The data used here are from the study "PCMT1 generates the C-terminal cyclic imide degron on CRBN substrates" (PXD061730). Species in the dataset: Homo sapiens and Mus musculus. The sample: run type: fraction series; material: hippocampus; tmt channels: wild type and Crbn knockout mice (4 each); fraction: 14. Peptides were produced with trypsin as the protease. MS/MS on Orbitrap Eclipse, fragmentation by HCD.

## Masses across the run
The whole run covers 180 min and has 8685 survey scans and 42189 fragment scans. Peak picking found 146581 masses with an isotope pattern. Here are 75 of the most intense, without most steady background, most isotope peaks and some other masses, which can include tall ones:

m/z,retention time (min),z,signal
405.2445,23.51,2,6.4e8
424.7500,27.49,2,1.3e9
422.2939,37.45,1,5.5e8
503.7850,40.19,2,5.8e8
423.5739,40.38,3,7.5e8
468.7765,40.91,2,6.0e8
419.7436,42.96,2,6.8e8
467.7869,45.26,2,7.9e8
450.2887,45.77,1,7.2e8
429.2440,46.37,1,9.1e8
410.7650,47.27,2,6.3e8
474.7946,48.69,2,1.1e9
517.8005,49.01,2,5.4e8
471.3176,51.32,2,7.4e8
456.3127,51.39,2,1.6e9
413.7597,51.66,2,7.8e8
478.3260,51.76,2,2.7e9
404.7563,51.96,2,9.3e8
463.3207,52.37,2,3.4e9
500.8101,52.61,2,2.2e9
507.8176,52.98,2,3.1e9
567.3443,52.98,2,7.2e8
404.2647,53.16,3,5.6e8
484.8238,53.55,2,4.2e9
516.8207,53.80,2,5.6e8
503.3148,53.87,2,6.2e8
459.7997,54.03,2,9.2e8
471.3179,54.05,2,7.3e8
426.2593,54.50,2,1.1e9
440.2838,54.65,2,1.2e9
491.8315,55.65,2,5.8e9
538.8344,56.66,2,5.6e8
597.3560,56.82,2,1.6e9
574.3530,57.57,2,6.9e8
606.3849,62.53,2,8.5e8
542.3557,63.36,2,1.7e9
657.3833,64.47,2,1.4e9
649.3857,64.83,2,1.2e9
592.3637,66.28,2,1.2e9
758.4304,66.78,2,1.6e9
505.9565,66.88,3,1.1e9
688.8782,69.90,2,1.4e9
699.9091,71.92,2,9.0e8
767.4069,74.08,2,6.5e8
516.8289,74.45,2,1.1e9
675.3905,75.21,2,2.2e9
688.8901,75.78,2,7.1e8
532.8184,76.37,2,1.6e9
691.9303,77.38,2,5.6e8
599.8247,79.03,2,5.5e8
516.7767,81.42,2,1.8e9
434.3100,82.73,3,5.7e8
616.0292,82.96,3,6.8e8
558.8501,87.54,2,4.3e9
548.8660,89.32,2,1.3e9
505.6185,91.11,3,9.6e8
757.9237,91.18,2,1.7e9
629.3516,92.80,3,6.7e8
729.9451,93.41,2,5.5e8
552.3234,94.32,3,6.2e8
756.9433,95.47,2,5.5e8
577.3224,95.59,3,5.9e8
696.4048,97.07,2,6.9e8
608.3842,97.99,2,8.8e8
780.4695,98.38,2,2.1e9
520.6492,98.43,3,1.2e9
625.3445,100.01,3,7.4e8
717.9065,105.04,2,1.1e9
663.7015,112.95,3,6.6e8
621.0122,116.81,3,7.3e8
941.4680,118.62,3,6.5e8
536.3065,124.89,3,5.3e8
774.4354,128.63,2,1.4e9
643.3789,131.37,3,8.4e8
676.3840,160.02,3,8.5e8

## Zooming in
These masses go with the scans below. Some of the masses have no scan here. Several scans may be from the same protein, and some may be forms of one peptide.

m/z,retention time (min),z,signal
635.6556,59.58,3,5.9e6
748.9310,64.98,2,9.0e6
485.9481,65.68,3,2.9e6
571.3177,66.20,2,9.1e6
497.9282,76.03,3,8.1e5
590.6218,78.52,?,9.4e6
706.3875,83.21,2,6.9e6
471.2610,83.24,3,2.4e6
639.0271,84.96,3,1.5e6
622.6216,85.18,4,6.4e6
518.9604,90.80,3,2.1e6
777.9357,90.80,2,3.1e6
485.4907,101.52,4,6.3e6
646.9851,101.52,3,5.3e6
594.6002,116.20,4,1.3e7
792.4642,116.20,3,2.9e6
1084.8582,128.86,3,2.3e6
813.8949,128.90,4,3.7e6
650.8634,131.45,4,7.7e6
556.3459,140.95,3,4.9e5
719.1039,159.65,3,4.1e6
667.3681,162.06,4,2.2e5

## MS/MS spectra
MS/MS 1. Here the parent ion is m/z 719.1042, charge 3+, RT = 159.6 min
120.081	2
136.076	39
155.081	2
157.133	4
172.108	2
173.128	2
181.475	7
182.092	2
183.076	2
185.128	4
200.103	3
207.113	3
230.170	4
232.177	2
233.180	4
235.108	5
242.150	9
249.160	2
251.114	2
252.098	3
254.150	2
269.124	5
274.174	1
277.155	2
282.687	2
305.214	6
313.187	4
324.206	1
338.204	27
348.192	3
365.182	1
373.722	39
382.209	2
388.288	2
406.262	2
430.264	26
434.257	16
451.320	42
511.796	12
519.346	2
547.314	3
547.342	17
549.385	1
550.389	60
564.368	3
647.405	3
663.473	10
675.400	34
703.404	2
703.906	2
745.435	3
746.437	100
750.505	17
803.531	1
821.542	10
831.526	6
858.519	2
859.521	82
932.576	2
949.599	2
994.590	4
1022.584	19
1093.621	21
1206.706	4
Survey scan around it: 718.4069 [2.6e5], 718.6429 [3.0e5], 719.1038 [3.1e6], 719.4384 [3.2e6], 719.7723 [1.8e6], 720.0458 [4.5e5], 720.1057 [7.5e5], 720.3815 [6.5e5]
Best candidate: [TMTpro]-ELQALYALQASIVK[TMTpro] 99%
Peaks accounted for:
| m/z | ion |
|---|---|
| 136.076 | imm Y |
| 157.133 | internal AL-CO |
| 172.108 | internal QA-CO |
| 185.128 | internal AL |
| 200.103 | internal QA |
| 207.113 | internal YA-CO |
| 235.108 | internal YA |
| 242.150 | internal LQ |
| 249.160 | internal LY-CO |
| 277.155 | internal LY |
| 305.214 | whole tag |
| 313.187 | internal LQA |
| 348.192 | internal ALY |
| 406.262 | a1 |
| 434.257 | b1 |
| 451.320 | y1 |
| 519.346 | a2 |
| 547.342 | b2 |
| 550.389 | y2 |
| 647.405 | a3 |
| 663.473 | y3 |
| 675.400 | b3 |
| 746.437 | b4 |
| 750.505 | y4 |
| 803.531 | y5-H2O |
| 821.542 | y5 |
| 831.526 | a5 |
| 859.521 | b5 |
| 932.576 | y6-NH3 |
| 949.599 | y6 |
| 994.590 | a6 |
| 1022.584 | b6 |
| 1093.621 | b7 |
| 1206.706 | b8 |

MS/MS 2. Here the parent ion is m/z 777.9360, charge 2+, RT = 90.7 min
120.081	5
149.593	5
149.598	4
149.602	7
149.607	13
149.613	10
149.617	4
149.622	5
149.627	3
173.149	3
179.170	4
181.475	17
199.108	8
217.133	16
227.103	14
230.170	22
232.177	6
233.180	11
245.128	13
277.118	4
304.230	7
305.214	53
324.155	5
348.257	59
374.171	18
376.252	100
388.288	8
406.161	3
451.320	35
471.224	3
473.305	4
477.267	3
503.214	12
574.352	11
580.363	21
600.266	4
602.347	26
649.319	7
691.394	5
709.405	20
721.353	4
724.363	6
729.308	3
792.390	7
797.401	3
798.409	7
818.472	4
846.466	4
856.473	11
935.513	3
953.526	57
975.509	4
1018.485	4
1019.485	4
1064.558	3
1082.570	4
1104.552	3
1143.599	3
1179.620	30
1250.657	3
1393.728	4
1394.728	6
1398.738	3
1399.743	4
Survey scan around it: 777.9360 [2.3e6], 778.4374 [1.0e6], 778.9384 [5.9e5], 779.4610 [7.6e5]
Best candidate: [TMTpro]-APEPFEEK[TMTpro] 99%
Peaks accounted for:
| m/z | ion |
|---|---|
| 120.081 | imm F |
| 199.108 | internal PE-CO |
| 217.133 | internal PF-CO |
| 227.103 | internal PE |
| 245.128 | internal PF |
| 277.118 | internal FE |
| 305.214 | whole tag |
| 324.155 | internal PEP |
| 348.257 | a1 |
| 374.171 | internal EPF |
| 376.252 | b1 |
| 406.161 | internal FEE |
| 451.320 | y1 |
| 471.224 | internal PEPF |
| 473.305 | b2 |
| 477.267 | y5^2+ |
| 503.214 | internal EPFE |
| 574.352 | a3 |
| 580.363 | y2 |
| 600.266 | internal PEPFE |
| 602.347 | b3 |
| 691.394 | y3-H2O |
| 709.405 | y3 |
| 729.308 | internal PEPFEE |
| 818.472 | a5 |
| 846.466 | b5 |
| 856.473 | y4 |
| 935.513 | y5-H2O |
| 953.526 | y5 |
| 975.509 | b6 |
| 1064.558 | y6-H2O |
| 1082.570 | y6 |
| 1104.552 | b7 |
| 1179.620 | y7 |

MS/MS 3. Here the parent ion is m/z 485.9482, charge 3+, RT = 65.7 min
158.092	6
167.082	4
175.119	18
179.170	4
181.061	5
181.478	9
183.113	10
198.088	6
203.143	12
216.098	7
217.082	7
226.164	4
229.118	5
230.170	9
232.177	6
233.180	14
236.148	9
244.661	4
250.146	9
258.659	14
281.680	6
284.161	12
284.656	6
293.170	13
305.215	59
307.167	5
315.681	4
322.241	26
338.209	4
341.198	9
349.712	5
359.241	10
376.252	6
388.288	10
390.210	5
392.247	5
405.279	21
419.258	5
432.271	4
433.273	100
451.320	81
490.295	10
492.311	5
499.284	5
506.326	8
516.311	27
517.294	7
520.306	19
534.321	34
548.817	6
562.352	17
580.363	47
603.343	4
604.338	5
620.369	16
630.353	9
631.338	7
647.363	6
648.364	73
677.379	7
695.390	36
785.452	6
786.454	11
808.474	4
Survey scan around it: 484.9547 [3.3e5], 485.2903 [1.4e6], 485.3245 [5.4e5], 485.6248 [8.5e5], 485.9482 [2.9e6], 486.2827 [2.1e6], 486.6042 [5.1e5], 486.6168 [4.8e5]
Best candidate: [TMTpro]-QTNLDEK[TMTpro] 99%
Peaks accounted for:
| m/z | ion |
|---|---|
| 198.088 | internal TN-H2O |
| 216.098 | internal TN |
| 226.164 | y1^2+ |
| 229.118 | internal LD |
| 281.680 | y2-H2O^2+ |
| 305.215 | whole tag |
| 405.279 | a1 |
| 433.273 | b1 |
| 451.320 | y1 |
| 506.326 | a2 |
| 516.311 | b2-H2O |
| 517.294 | b2-NH3 |
| 534.321 | b2 |
| 562.352 | y2-H2O |
| 580.363 | y2 |
| 620.369 | a3 |
| 630.353 | b3-H2O |
| 631.338 | b3-NH3 |
| 648.364 | b3 |
| 677.379 | y3-H2O |
| 695.390 | y3 |
| 808.474 | y4 |

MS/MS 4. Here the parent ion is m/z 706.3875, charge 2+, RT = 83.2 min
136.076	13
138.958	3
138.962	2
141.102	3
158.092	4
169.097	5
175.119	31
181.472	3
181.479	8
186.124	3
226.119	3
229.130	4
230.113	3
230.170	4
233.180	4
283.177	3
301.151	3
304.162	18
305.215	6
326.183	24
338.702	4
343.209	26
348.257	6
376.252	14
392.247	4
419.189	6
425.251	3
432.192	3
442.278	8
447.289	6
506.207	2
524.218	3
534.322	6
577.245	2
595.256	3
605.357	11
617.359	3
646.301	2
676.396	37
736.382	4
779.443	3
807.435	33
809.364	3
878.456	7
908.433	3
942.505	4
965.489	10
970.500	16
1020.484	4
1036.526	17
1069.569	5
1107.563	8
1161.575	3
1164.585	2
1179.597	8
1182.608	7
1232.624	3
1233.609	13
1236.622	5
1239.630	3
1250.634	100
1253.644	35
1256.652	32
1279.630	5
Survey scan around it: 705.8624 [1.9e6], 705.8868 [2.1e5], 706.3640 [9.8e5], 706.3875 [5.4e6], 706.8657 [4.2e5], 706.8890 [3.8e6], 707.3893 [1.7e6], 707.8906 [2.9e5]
Best candidate: [TMTpro]-AASAAMYVPAR 99%
Peaks accounted for:
| m/z | ion |
|---|---|
| 136.076 | imm Y |
| 141.102 | internal PA-CO |
| 158.092 | y1-NH3 |
| 169.097 | internal PA |
| 175.119 | y1 |
| 229.130 | y2-NH3 |
| 230.113 | internal ASA |
| 301.151 | internal ASAA |
| 305.215 | whole tag |
| 326.183 | y3-NH3 |
| 343.209 | y3 |
| 348.257 | a1 |
| 376.252 | b1 |
| 425.251 | y4-NH3 |
| 442.278 | y4 |
| 447.289 | b2 |
| 534.322 | b3 |
| 605.357 | b4 |
| 676.396 | b5 |
| 736.382 | y6 |
| 779.443 | a6 |
| 807.435 | b6 |
| 878.456 | y8 |
| 942.505 | a7 |
| 965.489 | y9 |
| 970.500 | b7 |
| 1036.526 | y10 |
| 1069.569 | b8 |

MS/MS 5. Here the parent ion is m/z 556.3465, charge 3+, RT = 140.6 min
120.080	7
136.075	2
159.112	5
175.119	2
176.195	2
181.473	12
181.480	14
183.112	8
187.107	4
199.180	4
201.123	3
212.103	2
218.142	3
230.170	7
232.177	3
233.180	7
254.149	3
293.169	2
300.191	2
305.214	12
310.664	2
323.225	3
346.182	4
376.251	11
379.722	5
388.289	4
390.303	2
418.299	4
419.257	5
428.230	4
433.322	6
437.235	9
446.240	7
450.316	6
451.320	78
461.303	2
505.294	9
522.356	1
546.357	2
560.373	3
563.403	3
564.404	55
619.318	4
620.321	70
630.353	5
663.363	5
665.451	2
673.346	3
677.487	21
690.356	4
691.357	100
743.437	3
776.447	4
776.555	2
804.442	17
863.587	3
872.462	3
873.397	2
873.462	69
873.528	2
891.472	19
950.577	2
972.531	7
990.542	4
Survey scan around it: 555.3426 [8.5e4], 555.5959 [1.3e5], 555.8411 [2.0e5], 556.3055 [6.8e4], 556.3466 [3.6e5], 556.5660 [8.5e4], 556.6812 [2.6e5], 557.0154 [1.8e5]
Best candidate: [TMTpro]-AEDAISVLLK[TMTpro] 99%
Peaks accounted for:
| m/z | ion |
|---|---|
| 159.112 | internal SV-CO |
| 183.112 | internal IS-H2O |
| 187.107 | internal SV |
| 201.123 | internal IS |
| 300.191 | internal ISV |
| 305.214 | whole tag |
| 376.251 | b1 |
| 451.320 | y1 |
| 505.294 | b2 |
| 564.404 | y2 |
| 620.321 | b3 |
| 663.363 | a4 |
| 673.346 | b4-H2O |
| 677.487 | y3 |
| 691.357 | b4 |
| 776.447 | a5 |
| 776.555 | y4 |
| 804.442 | b5 |
| 863.587 | y5 |
| 873.462 | b6-H2O |
| 891.472 | b6 |
| 972.531 | b7-H2O |
| 990.542 | b7 |

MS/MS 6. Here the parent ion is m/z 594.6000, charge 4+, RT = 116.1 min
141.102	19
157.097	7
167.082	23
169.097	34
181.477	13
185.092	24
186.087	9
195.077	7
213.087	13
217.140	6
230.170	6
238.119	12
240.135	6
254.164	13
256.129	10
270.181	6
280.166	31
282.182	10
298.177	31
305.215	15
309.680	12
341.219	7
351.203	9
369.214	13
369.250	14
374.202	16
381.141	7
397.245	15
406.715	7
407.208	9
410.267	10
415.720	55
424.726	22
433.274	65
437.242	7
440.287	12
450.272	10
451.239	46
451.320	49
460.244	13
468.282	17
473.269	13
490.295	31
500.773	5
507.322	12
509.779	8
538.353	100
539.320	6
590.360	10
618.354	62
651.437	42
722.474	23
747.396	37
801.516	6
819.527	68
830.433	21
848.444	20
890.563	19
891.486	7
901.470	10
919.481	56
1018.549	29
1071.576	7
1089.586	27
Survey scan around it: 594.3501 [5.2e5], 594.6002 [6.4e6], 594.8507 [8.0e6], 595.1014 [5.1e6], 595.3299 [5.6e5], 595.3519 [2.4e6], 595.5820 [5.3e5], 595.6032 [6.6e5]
Best candidate: [TMTpro]-QGQETAVAPSLVAPALSK[TMTpro] 99%
Peaks accounted for:
| m/z | ion |
|---|---|
| 141.102 | internal AP-CO |
| 157.097 | internal PS-CO |
| 167.082 | internal PS-H2O |
| 169.097 | internal AP |
| 185.092 | internal PS |
| 186.087 | internal GQ |
| 238.119 | internal APS-H2O |
| 240.135 | internal APA |
| 256.129 | internal APS |
| 280.166 | internal PSL-H2O |
| 282.182 | internal PAL |
| 298.177 | internal PSL |
| 305.215 | whole tag |
| 369.214 | internal APSL |
| 397.245 | internal PSLV |
| 410.267 | y5^2+ |
| 433.274 | b1 |
| 451.320 | y1 |
| 468.282 | internal PSLVA |
| 473.269 | b2-NH3 |
| 490.295 | b2 |
| 538.353 | y2 |
| 590.360 | a3 |
| 618.354 | b3 |
| 651.437 | y3 |
| 722.474 | y4 |
| 747.396 | b4 |
| 801.516 | y5-H2O |
| 819.527 | y5 |
| 830.433 | b5-H2O |
| 848.444 | b5 |
| 890.563 | y6 |
| 891.486 | a6 |
| 901.470 | b6-H2O |
| 919.481 | b6 |
| 1018.549 | b7 |
| 1071.576 | b8-H2O |
| 1089.586 | b8 |

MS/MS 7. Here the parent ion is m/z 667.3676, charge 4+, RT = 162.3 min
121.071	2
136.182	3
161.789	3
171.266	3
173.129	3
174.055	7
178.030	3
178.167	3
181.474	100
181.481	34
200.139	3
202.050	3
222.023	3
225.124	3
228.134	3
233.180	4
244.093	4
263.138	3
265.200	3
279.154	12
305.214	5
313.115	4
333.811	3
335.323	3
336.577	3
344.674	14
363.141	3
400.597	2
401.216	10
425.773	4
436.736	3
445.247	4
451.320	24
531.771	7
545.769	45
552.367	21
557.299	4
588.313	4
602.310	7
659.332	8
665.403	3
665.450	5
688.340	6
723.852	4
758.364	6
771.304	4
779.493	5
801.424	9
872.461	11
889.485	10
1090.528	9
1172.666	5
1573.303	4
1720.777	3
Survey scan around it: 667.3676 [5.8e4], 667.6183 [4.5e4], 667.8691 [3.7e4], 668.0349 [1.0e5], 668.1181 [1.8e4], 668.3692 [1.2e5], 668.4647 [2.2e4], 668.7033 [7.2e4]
Best candidate: [TMTpro]-HDMLAW[Dioxidation]INESLQLNLTK[TMTpro] 90%
Peaks accounted for:
| m/z | ion |
|---|---|
| 200.139 | internal IN-CO |
| 228.134 | internal IN |
| 244.093 | internal NE |
| 279.154 | b2^2+ |
| 305.214 | whole tag |
| 344.674 | b3^2+ |
| 401.216 | b4^2+ |
| 436.736 | b5^2+ |
| 451.320 | y1 |
| 545.769 | b6^2+ |
| 552.367 | y2 |
| 557.299 | b2 |
| 602.310 | b7^2+ |
| 659.332 | b8^2+ |
| 665.450 | y3 |
| 688.340 | b3 |
| 723.852 | b9^2+ |
| 758.364 | b10-H2O^2+ |
| 779.493 | y4 |
| 801.424 | b4 |
| 872.461 | b5 |
| 889.485 | y12-NH3^2+ |
| 1090.528 | b6 |

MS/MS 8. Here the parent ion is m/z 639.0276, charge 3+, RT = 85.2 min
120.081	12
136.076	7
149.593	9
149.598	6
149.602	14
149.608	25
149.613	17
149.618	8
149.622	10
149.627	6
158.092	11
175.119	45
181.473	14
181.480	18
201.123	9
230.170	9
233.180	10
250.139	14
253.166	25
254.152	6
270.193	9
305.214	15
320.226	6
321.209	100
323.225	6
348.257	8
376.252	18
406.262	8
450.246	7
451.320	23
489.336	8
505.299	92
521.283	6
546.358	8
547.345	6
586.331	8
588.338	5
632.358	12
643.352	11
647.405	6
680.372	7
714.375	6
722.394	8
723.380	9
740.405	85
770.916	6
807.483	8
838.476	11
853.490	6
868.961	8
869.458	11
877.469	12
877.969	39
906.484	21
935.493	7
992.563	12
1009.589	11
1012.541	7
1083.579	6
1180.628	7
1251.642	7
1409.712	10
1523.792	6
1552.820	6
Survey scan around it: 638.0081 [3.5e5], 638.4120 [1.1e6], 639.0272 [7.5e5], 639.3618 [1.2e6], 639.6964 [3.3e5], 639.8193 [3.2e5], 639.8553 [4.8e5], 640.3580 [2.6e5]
Best candidate: [TMTpro]-ALGTSGN[Deamidated]LRPGPSGGLR 99%
Peaks accounted for:
| m/z | ion |
|---|---|
| 158.092 | y1-NH3 |
| 175.119 | y1 |
| 270.193 | y2-H2O |
| 305.214 | whole tag |
| 348.257 | a1 |
| 376.252 | b1 |
| 489.336 | b2 |
| 505.299 | y10^2+ |
| 546.358 | b3 |
| 586.331 | y6 |
| 588.338 | b9^2+ |
| 643.352 | y7 |
| 647.405 | b4 |
| 722.394 | y8-H2O |
| 723.380 | y8-NH3 |
| 740.405 | y8 |
| 906.484 | b7 |
| 992.563 | y10-NH3 |
| 1009.589 | y10 |
| 1251.642 | y13-NH3 |
| 1409.712 | y15-NH3 |

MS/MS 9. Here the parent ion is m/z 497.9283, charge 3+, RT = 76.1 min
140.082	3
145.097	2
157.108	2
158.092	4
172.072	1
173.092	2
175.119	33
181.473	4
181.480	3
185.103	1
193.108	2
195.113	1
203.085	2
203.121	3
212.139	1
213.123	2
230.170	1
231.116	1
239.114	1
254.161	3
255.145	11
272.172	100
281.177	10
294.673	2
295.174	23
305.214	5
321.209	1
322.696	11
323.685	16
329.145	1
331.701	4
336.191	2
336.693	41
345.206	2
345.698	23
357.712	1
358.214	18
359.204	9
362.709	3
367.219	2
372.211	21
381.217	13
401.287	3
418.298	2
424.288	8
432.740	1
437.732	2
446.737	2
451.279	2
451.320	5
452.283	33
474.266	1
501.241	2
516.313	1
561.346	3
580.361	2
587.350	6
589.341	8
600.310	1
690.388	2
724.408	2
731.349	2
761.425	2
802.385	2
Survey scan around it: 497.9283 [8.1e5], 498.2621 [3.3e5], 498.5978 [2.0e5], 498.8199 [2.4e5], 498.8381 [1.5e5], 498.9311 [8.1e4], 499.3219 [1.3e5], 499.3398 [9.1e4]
Best candidate: [TMTpro]-FHTAMVGGDPR 99%
Peaks accounted for:
| m/z | ion |
|---|---|
| 145.097 | internal TA-CO |
| 157.108 | y1-H2O |
| 158.092 | y1-NH3 |
| 173.092 | internal TA |
| 175.119 | y1 |
| 203.085 | internal AM |
| 203.121 | internal MV-CO |
| 231.116 | internal MV |
| 239.114 | internal HT |
| 254.161 | y2-H2O |
| 255.145 | y2-NH3 |
| 272.172 | y2 |
| 295.174 | b2^2+ |
| 305.214 | whole tag |
| 329.145 | internal VGGD |
| 336.693 | b3-H2O^2+ |
| 345.698 | b3^2+ |
| 372.211 | b4-H2O^2+ |
| 381.217 | b4^2+ |
| 424.288 | a1 |
| 437.732 | b5-H2O^2+ |
| 446.737 | b5^2+ |
| 452.283 | b1 |
| 501.241 | y5 |
| 561.346 | a2 |
| 589.341 | b2 |
| 600.310 | y6 |
| 690.388 | b3 |
| 731.349 | y7 |
| 761.425 | b4 |
| 802.385 | y8 |

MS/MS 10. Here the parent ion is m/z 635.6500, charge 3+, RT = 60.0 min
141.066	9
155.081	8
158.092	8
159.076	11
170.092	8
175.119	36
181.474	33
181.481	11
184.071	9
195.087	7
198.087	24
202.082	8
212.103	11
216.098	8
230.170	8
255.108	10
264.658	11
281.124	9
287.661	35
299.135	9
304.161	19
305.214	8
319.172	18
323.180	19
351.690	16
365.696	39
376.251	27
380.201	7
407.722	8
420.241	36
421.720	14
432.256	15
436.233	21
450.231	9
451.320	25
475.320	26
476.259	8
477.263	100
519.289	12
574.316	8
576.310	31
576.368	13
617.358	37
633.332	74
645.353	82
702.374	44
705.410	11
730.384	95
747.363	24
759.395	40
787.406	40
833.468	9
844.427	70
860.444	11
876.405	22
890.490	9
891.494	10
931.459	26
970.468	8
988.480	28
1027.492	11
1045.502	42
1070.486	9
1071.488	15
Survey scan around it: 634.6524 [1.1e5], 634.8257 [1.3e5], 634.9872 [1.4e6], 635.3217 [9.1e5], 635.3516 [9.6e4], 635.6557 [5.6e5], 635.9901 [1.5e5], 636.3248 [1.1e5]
Best candidate: [TMTpro]-DGPAGGTGGSGGPGGSLGSR 99%
Peaks accounted for:
| m/z | ion |
|---|---|
| 141.066 | internal GT-H2O |
| 155.081 | internal GP |
| 158.092 | y1-NH3 |
| 159.076 | internal GT |
| 175.119 | y1 |
| 184.071 | internal GGS-H2O |
| 198.087 | internal GGT-H2O |
| 202.082 | internal GGS |
| 212.103 | internal GGP |
| 216.098 | internal GGT |
| 299.135 | internal SGGP |
| 305.214 | whole tag |
| 319.172 | y3 |
| 365.696 | y8^2+ |
| 420.241 | b1 |
| 432.256 | y4 |
| 477.263 | b2 |
| 519.289 | y5 |
| 574.316 | b3 |
| 576.310 | y6 |
| 617.358 | a4 |
| 633.332 | y7 |
| 645.353 | b4 |
| 702.374 | b5 |
| 730.384 | y8 |
| 759.395 | b6 |
| 787.406 | y9 |
| 844.427 | y10 |
| 860.444 | b7 |
| 931.459 | y11 |
| 970.468 | y12-H2O |
| 988.480 | y12 |
| 1027.492 | y13-H2O |
| 1045.502 | y13 |

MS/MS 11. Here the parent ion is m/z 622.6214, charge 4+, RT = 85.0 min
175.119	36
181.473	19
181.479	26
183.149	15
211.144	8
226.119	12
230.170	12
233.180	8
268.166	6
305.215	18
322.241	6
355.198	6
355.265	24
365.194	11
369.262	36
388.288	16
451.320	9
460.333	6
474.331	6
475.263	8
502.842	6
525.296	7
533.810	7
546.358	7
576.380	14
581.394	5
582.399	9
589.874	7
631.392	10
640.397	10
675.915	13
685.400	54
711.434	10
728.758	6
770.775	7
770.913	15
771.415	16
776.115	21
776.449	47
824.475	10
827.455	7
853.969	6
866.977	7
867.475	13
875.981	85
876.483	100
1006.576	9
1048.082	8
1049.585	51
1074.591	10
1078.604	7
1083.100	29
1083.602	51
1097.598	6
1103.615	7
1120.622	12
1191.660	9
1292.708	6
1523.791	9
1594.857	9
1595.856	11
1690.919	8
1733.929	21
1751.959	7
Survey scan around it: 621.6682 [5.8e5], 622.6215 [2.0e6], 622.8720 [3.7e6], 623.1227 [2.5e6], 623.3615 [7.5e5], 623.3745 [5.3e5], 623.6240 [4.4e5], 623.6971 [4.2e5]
Best candidate: [TMTpro]-K[TMTpro]PLGSSTAAPQRPIATQR 99%
Peaks accounted for:
| m/z | ion |
|---|---|
| 175.119 | y1 |
| 183.149 | internal PL-CO |
| 211.144 | internal PL |
| 226.119 | internal PQ |
| 268.166 | internal PLG |
| 305.215 | whole tag |
| 355.198 | internal PLGS |
| 369.262 | b1^2+ |
| 474.331 | b3^2+ |
| 475.263 | y4 |
| 502.842 | b4^2+ |
| 525.296 | y9-NH3^2+ |
| 533.810 | y9^2+ |
| 546.358 | b5^2+ |
| 589.874 | b6^2+ |
| 631.392 | b7-H2O^2+ |
| 640.397 | b7^2+ |
| 675.915 | b8^2+ |
| 685.400 | y6 |
| 711.434 | b9^2+ |
| 770.913 | y15^2+ |
| 771.415 | y15^2+ isotope |
| 824.475 | y7-NH3 |
| 827.455 | y16^2+ |
| 866.977 | y17-H2O^2+ |
| 867.475 | y17-NH3^2+ |
| 875.981 | y17^2+ |
| 876.483 | y17^2+ isotope |
| 1049.585 | y9-NH3 |
| 1120.622 | y10-NH3 |
| 1191.660 | y11-NH3 |
| 1292.708 | y12-NH3 |
| 1523.791 | y15-NH3 |
| 1733.929 | y17-NH3 |

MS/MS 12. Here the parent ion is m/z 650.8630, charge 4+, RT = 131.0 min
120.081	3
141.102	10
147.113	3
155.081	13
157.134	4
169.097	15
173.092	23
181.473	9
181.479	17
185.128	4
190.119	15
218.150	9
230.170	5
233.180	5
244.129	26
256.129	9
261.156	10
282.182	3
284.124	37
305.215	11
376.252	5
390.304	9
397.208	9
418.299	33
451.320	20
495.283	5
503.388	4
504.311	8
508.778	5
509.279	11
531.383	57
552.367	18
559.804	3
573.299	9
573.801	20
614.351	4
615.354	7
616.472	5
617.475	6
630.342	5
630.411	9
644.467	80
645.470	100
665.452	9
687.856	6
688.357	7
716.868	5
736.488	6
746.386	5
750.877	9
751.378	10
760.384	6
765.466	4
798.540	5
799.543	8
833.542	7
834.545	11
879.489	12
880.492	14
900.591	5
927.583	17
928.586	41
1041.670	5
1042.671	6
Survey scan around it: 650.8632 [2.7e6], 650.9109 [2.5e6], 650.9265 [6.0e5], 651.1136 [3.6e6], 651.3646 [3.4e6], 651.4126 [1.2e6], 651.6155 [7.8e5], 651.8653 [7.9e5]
Best candidate: [TMTpro]-AQFLDHEIDGSHLPALTK[TMTpro] 90%
Peaks accounted for:
| m/z | ion |
|---|---|
| 120.081 | imm F |
| 305.215 | whole tag |
| 376.252 | b1 |
| 451.320 | y1 |
| 504.311 | b2 |
| 508.778 | b6^2+ |
| 552.367 | y2 |
| 573.299 | b7^2+ |
| 665.452 | y3 |
| 736.488 | y4 |
| 833.542 | y5 |
| 879.489 | b5 |

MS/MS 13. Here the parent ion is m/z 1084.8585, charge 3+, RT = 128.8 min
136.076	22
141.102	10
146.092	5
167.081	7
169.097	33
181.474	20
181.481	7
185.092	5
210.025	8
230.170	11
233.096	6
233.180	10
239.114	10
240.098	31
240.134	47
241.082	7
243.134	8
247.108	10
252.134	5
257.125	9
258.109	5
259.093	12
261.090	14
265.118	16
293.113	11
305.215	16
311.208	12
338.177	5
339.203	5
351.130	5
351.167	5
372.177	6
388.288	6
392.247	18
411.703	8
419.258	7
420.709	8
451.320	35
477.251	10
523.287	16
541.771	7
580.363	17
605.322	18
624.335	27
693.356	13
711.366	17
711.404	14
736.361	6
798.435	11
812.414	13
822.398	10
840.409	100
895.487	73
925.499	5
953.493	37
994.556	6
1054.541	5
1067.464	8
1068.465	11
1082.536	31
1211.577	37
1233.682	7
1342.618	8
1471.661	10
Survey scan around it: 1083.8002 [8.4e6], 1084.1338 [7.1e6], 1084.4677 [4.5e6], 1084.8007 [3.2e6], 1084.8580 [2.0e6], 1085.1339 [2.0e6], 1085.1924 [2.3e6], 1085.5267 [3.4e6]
Best candidate: [TMTpro]-SMTSELEEMEYEQQPAAVPSMEK[TMTpro] 99%
Peaks accounted for:
| m/z | ion |
|---|---|
| 136.076 | imm Y |
| 141.102 | internal PA-CO |
| 167.081 | internal PS-H2O |
| 169.097 | internal PA |
| 185.092 | internal PS |
| 233.096 | internal MT |
| 240.098 | internal EQ-H2O |
| 240.134 | internal PAA |
| 241.082 | internal EE-H2O |
| 243.134 | internal EL |
| 257.125 | internal QQ |
| 258.109 | internal EQ |
| 259.093 | internal EE |
| 261.090 | internal EM |
| 265.118 | internal EY-CO |
| 293.113 | internal EY |
| 305.215 | whole tag |
| 339.203 | internal PAAV |
| 372.177 | internal ELE |
| 392.247 | b1 |
| 451.320 | y1 |
| 523.287 | b2 |
| 580.363 | y2 |
| 624.335 | b3 |
| 693.356 | b4-H2O |
| 711.366 | b4 |
| 711.404 | y3 |
| 798.435 | y4 |
| 812.414 | a5 |
| 822.398 | b5-H2O |
| 840.409 | b5 |
| 895.487 | y5 |
| 925.499 | a6 |
| 953.493 | b6 |
| 994.556 | y6 |
| 1054.541 | a7 |
| 1082.536 | b7 |
| 1211.577 | b8 |
| 1233.682 | y9 |
| 1342.618 | b9 |
| 1471.661 | b10 |

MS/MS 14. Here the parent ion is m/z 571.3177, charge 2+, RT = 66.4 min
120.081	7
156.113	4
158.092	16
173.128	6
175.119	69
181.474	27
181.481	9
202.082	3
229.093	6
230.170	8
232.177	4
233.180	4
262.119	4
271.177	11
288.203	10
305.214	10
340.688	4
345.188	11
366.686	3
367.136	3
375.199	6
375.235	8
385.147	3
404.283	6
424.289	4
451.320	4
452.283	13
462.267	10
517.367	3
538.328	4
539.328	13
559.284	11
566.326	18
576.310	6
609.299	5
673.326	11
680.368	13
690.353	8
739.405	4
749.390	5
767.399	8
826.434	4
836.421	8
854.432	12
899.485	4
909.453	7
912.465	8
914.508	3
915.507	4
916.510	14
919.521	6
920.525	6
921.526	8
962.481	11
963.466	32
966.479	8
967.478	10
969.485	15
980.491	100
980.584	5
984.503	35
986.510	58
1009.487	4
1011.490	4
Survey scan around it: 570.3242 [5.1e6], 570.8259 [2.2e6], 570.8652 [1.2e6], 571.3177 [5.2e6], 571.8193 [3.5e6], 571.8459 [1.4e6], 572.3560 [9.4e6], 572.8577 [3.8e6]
Best candidate: [TMTpro]-FNNSSLR 99%
Peaks accounted for:
| m/z | ion |
|---|---|
| 120.081 | imm F |
| 158.092 | y1-NH3 |
| 175.119 | y1 |
| 271.177 | y2-NH3 |
| 288.203 | y2 |
| 305.214 | whole tag |
| 375.235 | y3 |
| 424.289 | a1 |
| 452.283 | b1 |
| 462.267 | y4 |
| 538.328 | a2 |
| 559.284 | y5-NH3 |
| 566.326 | b2 |
| 576.310 | y5 |
| 673.326 | y6-NH3 |
| 680.368 | b3 |
| 690.353 | y6 |
| 739.405 | a4 |
| 749.390 | b4-H2O |
| 767.399 | b4 |
| 826.434 | a5 |
| 836.421 | b5-H2O |
| 854.432 | b5 |

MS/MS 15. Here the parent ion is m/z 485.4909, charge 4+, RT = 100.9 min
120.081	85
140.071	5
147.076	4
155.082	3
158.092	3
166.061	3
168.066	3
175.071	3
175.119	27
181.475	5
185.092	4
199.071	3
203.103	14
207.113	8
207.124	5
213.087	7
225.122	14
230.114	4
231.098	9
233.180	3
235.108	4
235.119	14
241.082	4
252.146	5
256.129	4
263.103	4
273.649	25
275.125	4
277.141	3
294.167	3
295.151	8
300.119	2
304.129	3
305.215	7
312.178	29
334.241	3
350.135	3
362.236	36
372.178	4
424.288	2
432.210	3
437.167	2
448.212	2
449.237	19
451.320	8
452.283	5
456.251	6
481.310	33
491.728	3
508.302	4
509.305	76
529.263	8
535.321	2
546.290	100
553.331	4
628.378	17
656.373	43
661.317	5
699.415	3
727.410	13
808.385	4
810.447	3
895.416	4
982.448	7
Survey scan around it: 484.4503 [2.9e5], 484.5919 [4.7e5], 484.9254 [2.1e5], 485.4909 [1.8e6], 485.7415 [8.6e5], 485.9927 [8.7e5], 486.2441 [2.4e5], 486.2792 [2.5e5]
Best candidate: [TMTpro]-GFFATESSFDPHHR 99%
Peaks accounted for:
| m/z | ion |
|---|---|
| 120.081 | imm F |
| 147.076 | internal SS-CO |
| 158.092 | y1-NH3 |
| 175.071 | internal SS |
| 175.119 | y1 |
| 185.092 | internal DP-CO |
| 203.103 | internal TE-CO |
| 207.113 | internal SF-CO |
| 207.124 | internal PH-CO |
| 213.087 | internal DP |
| 225.122 | y3^2+ |
| 231.098 | internal TE |
| 235.108 | internal SF |
| 235.119 | internal PH |
| 263.103 | internal FD |
| 273.649 | y4^2+ |
| 275.125 | internal HH |
| 294.167 | y2-H2O |
| 295.151 | y2-NH3 |
| 305.215 | whole tag |
| 312.178 | y2 |
| 334.241 | a1 |
| 350.135 | internal SFD |
| 362.236 | b1 |
| 372.178 | internal PHH |
| 432.210 | y3-NH3 |
| 437.167 | internal SSFD |
| 448.212 | y7^2+ |
| 449.237 | y3 |
| 481.310 | a2 |
| 491.728 | y8^2+ |
| 509.305 | b2 |
| 529.263 | y4-NH3 |
| 546.290 | y4 |
| 628.378 | a3 |
| 656.373 | b3 |
| 661.317 | y5 |
| 699.415 | a4 |
| 727.410 | b4 |
| 808.385 | y6 |
| 810.447 | b5-H2O |
| 895.416 | y7 |
| 982.448 | y8 |

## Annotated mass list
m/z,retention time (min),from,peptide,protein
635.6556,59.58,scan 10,[TMTpro]-DGPAGGTGGSGGPGGSLGSR,Shank1
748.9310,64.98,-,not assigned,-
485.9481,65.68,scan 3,[TMTpro]-QTNLDEK[TMTpro],Shank1
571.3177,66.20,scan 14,[TMTpro]-FNNSSLR,Hook3
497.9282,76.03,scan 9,[TMTpro]-FHTAMVGGDPR,Shank1
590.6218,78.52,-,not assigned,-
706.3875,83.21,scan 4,[TMTpro]-AASAAMYVPAR,Shank1
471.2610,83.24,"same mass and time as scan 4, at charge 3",[TMTpro]-AASAAMYVPAR,Shank1
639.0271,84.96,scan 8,[TMTpro]-ALGTSGN[Deamidated]LRPGPSGGLR,Shank1
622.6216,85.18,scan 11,[TMTpro]-K[TMTpro]PLGSSTAAPQRPIATQR,Mapre1
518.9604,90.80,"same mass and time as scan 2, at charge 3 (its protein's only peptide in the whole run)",[TMTpro]-APEPFEEK[TMTpro],Mrpl2 (rests on one peptide)
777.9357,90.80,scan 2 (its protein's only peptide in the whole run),[TMTpro]-APEPFEEK[TMTpro],Mrpl2 (rests on one peptide)
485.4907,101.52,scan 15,[TMTpro]-GFFATESSFDPHHR,Shank1
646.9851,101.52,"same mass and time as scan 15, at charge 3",[TMTpro]-GFFATESSFDPHHR,Shank1
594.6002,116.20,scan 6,[TMTpro]-QGQETAVAPSLVAPALSK[TMTpro],Mapre1
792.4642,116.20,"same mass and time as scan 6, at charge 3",[TMTpro]-QGQETAVAPSLVAPALSK[TMTpro],Mapre1
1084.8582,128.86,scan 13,[TMTpro]-SMTSELEEMEYEQQPAAVPSMEK[TMTpro],a variant or close relative of Shank1
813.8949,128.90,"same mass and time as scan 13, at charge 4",[TMTpro]-SMTSELEEMEYEQQPAAVPSMEK[TMTpro],a variant or close relative of Shank1
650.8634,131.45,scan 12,[TMTpro]-AQFLDHEIDGSHLPALTK[TMTpro],Shank1
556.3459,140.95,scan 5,[TMTpro]-AEDAISVLLK[TMTpro],Hook3
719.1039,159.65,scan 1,[TMTpro]-ELQALYALQASIVK[TMTpro],Eif4g3
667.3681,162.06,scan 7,[TMTpro]-HDMLAW[Dioxidation]INESLQLNLTK[TMTpro],Mapre1

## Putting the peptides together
- Scans 3, 4, 8, 9, 10, 12, 13 and 15: 8 peptides of SH3 and multiple ankyrin repeat domains protein 1 (Shank1, D3YZU1) or of its close relatives.
- Scans 5 and 14: 2 peptides of Hook homolog 3 (Drosophila) (Hook3, Q5BKS5). These scans cover residues 538-547 and 578-584 of its 720 residues.
- Scans 6, 7 and 11: 3 peptides of Microtubule-associated protein RP/EB family member 1 (Mapre1, Q61166). These scans cover residues 18-34, 131-148 and 151-168 of its 268 residues.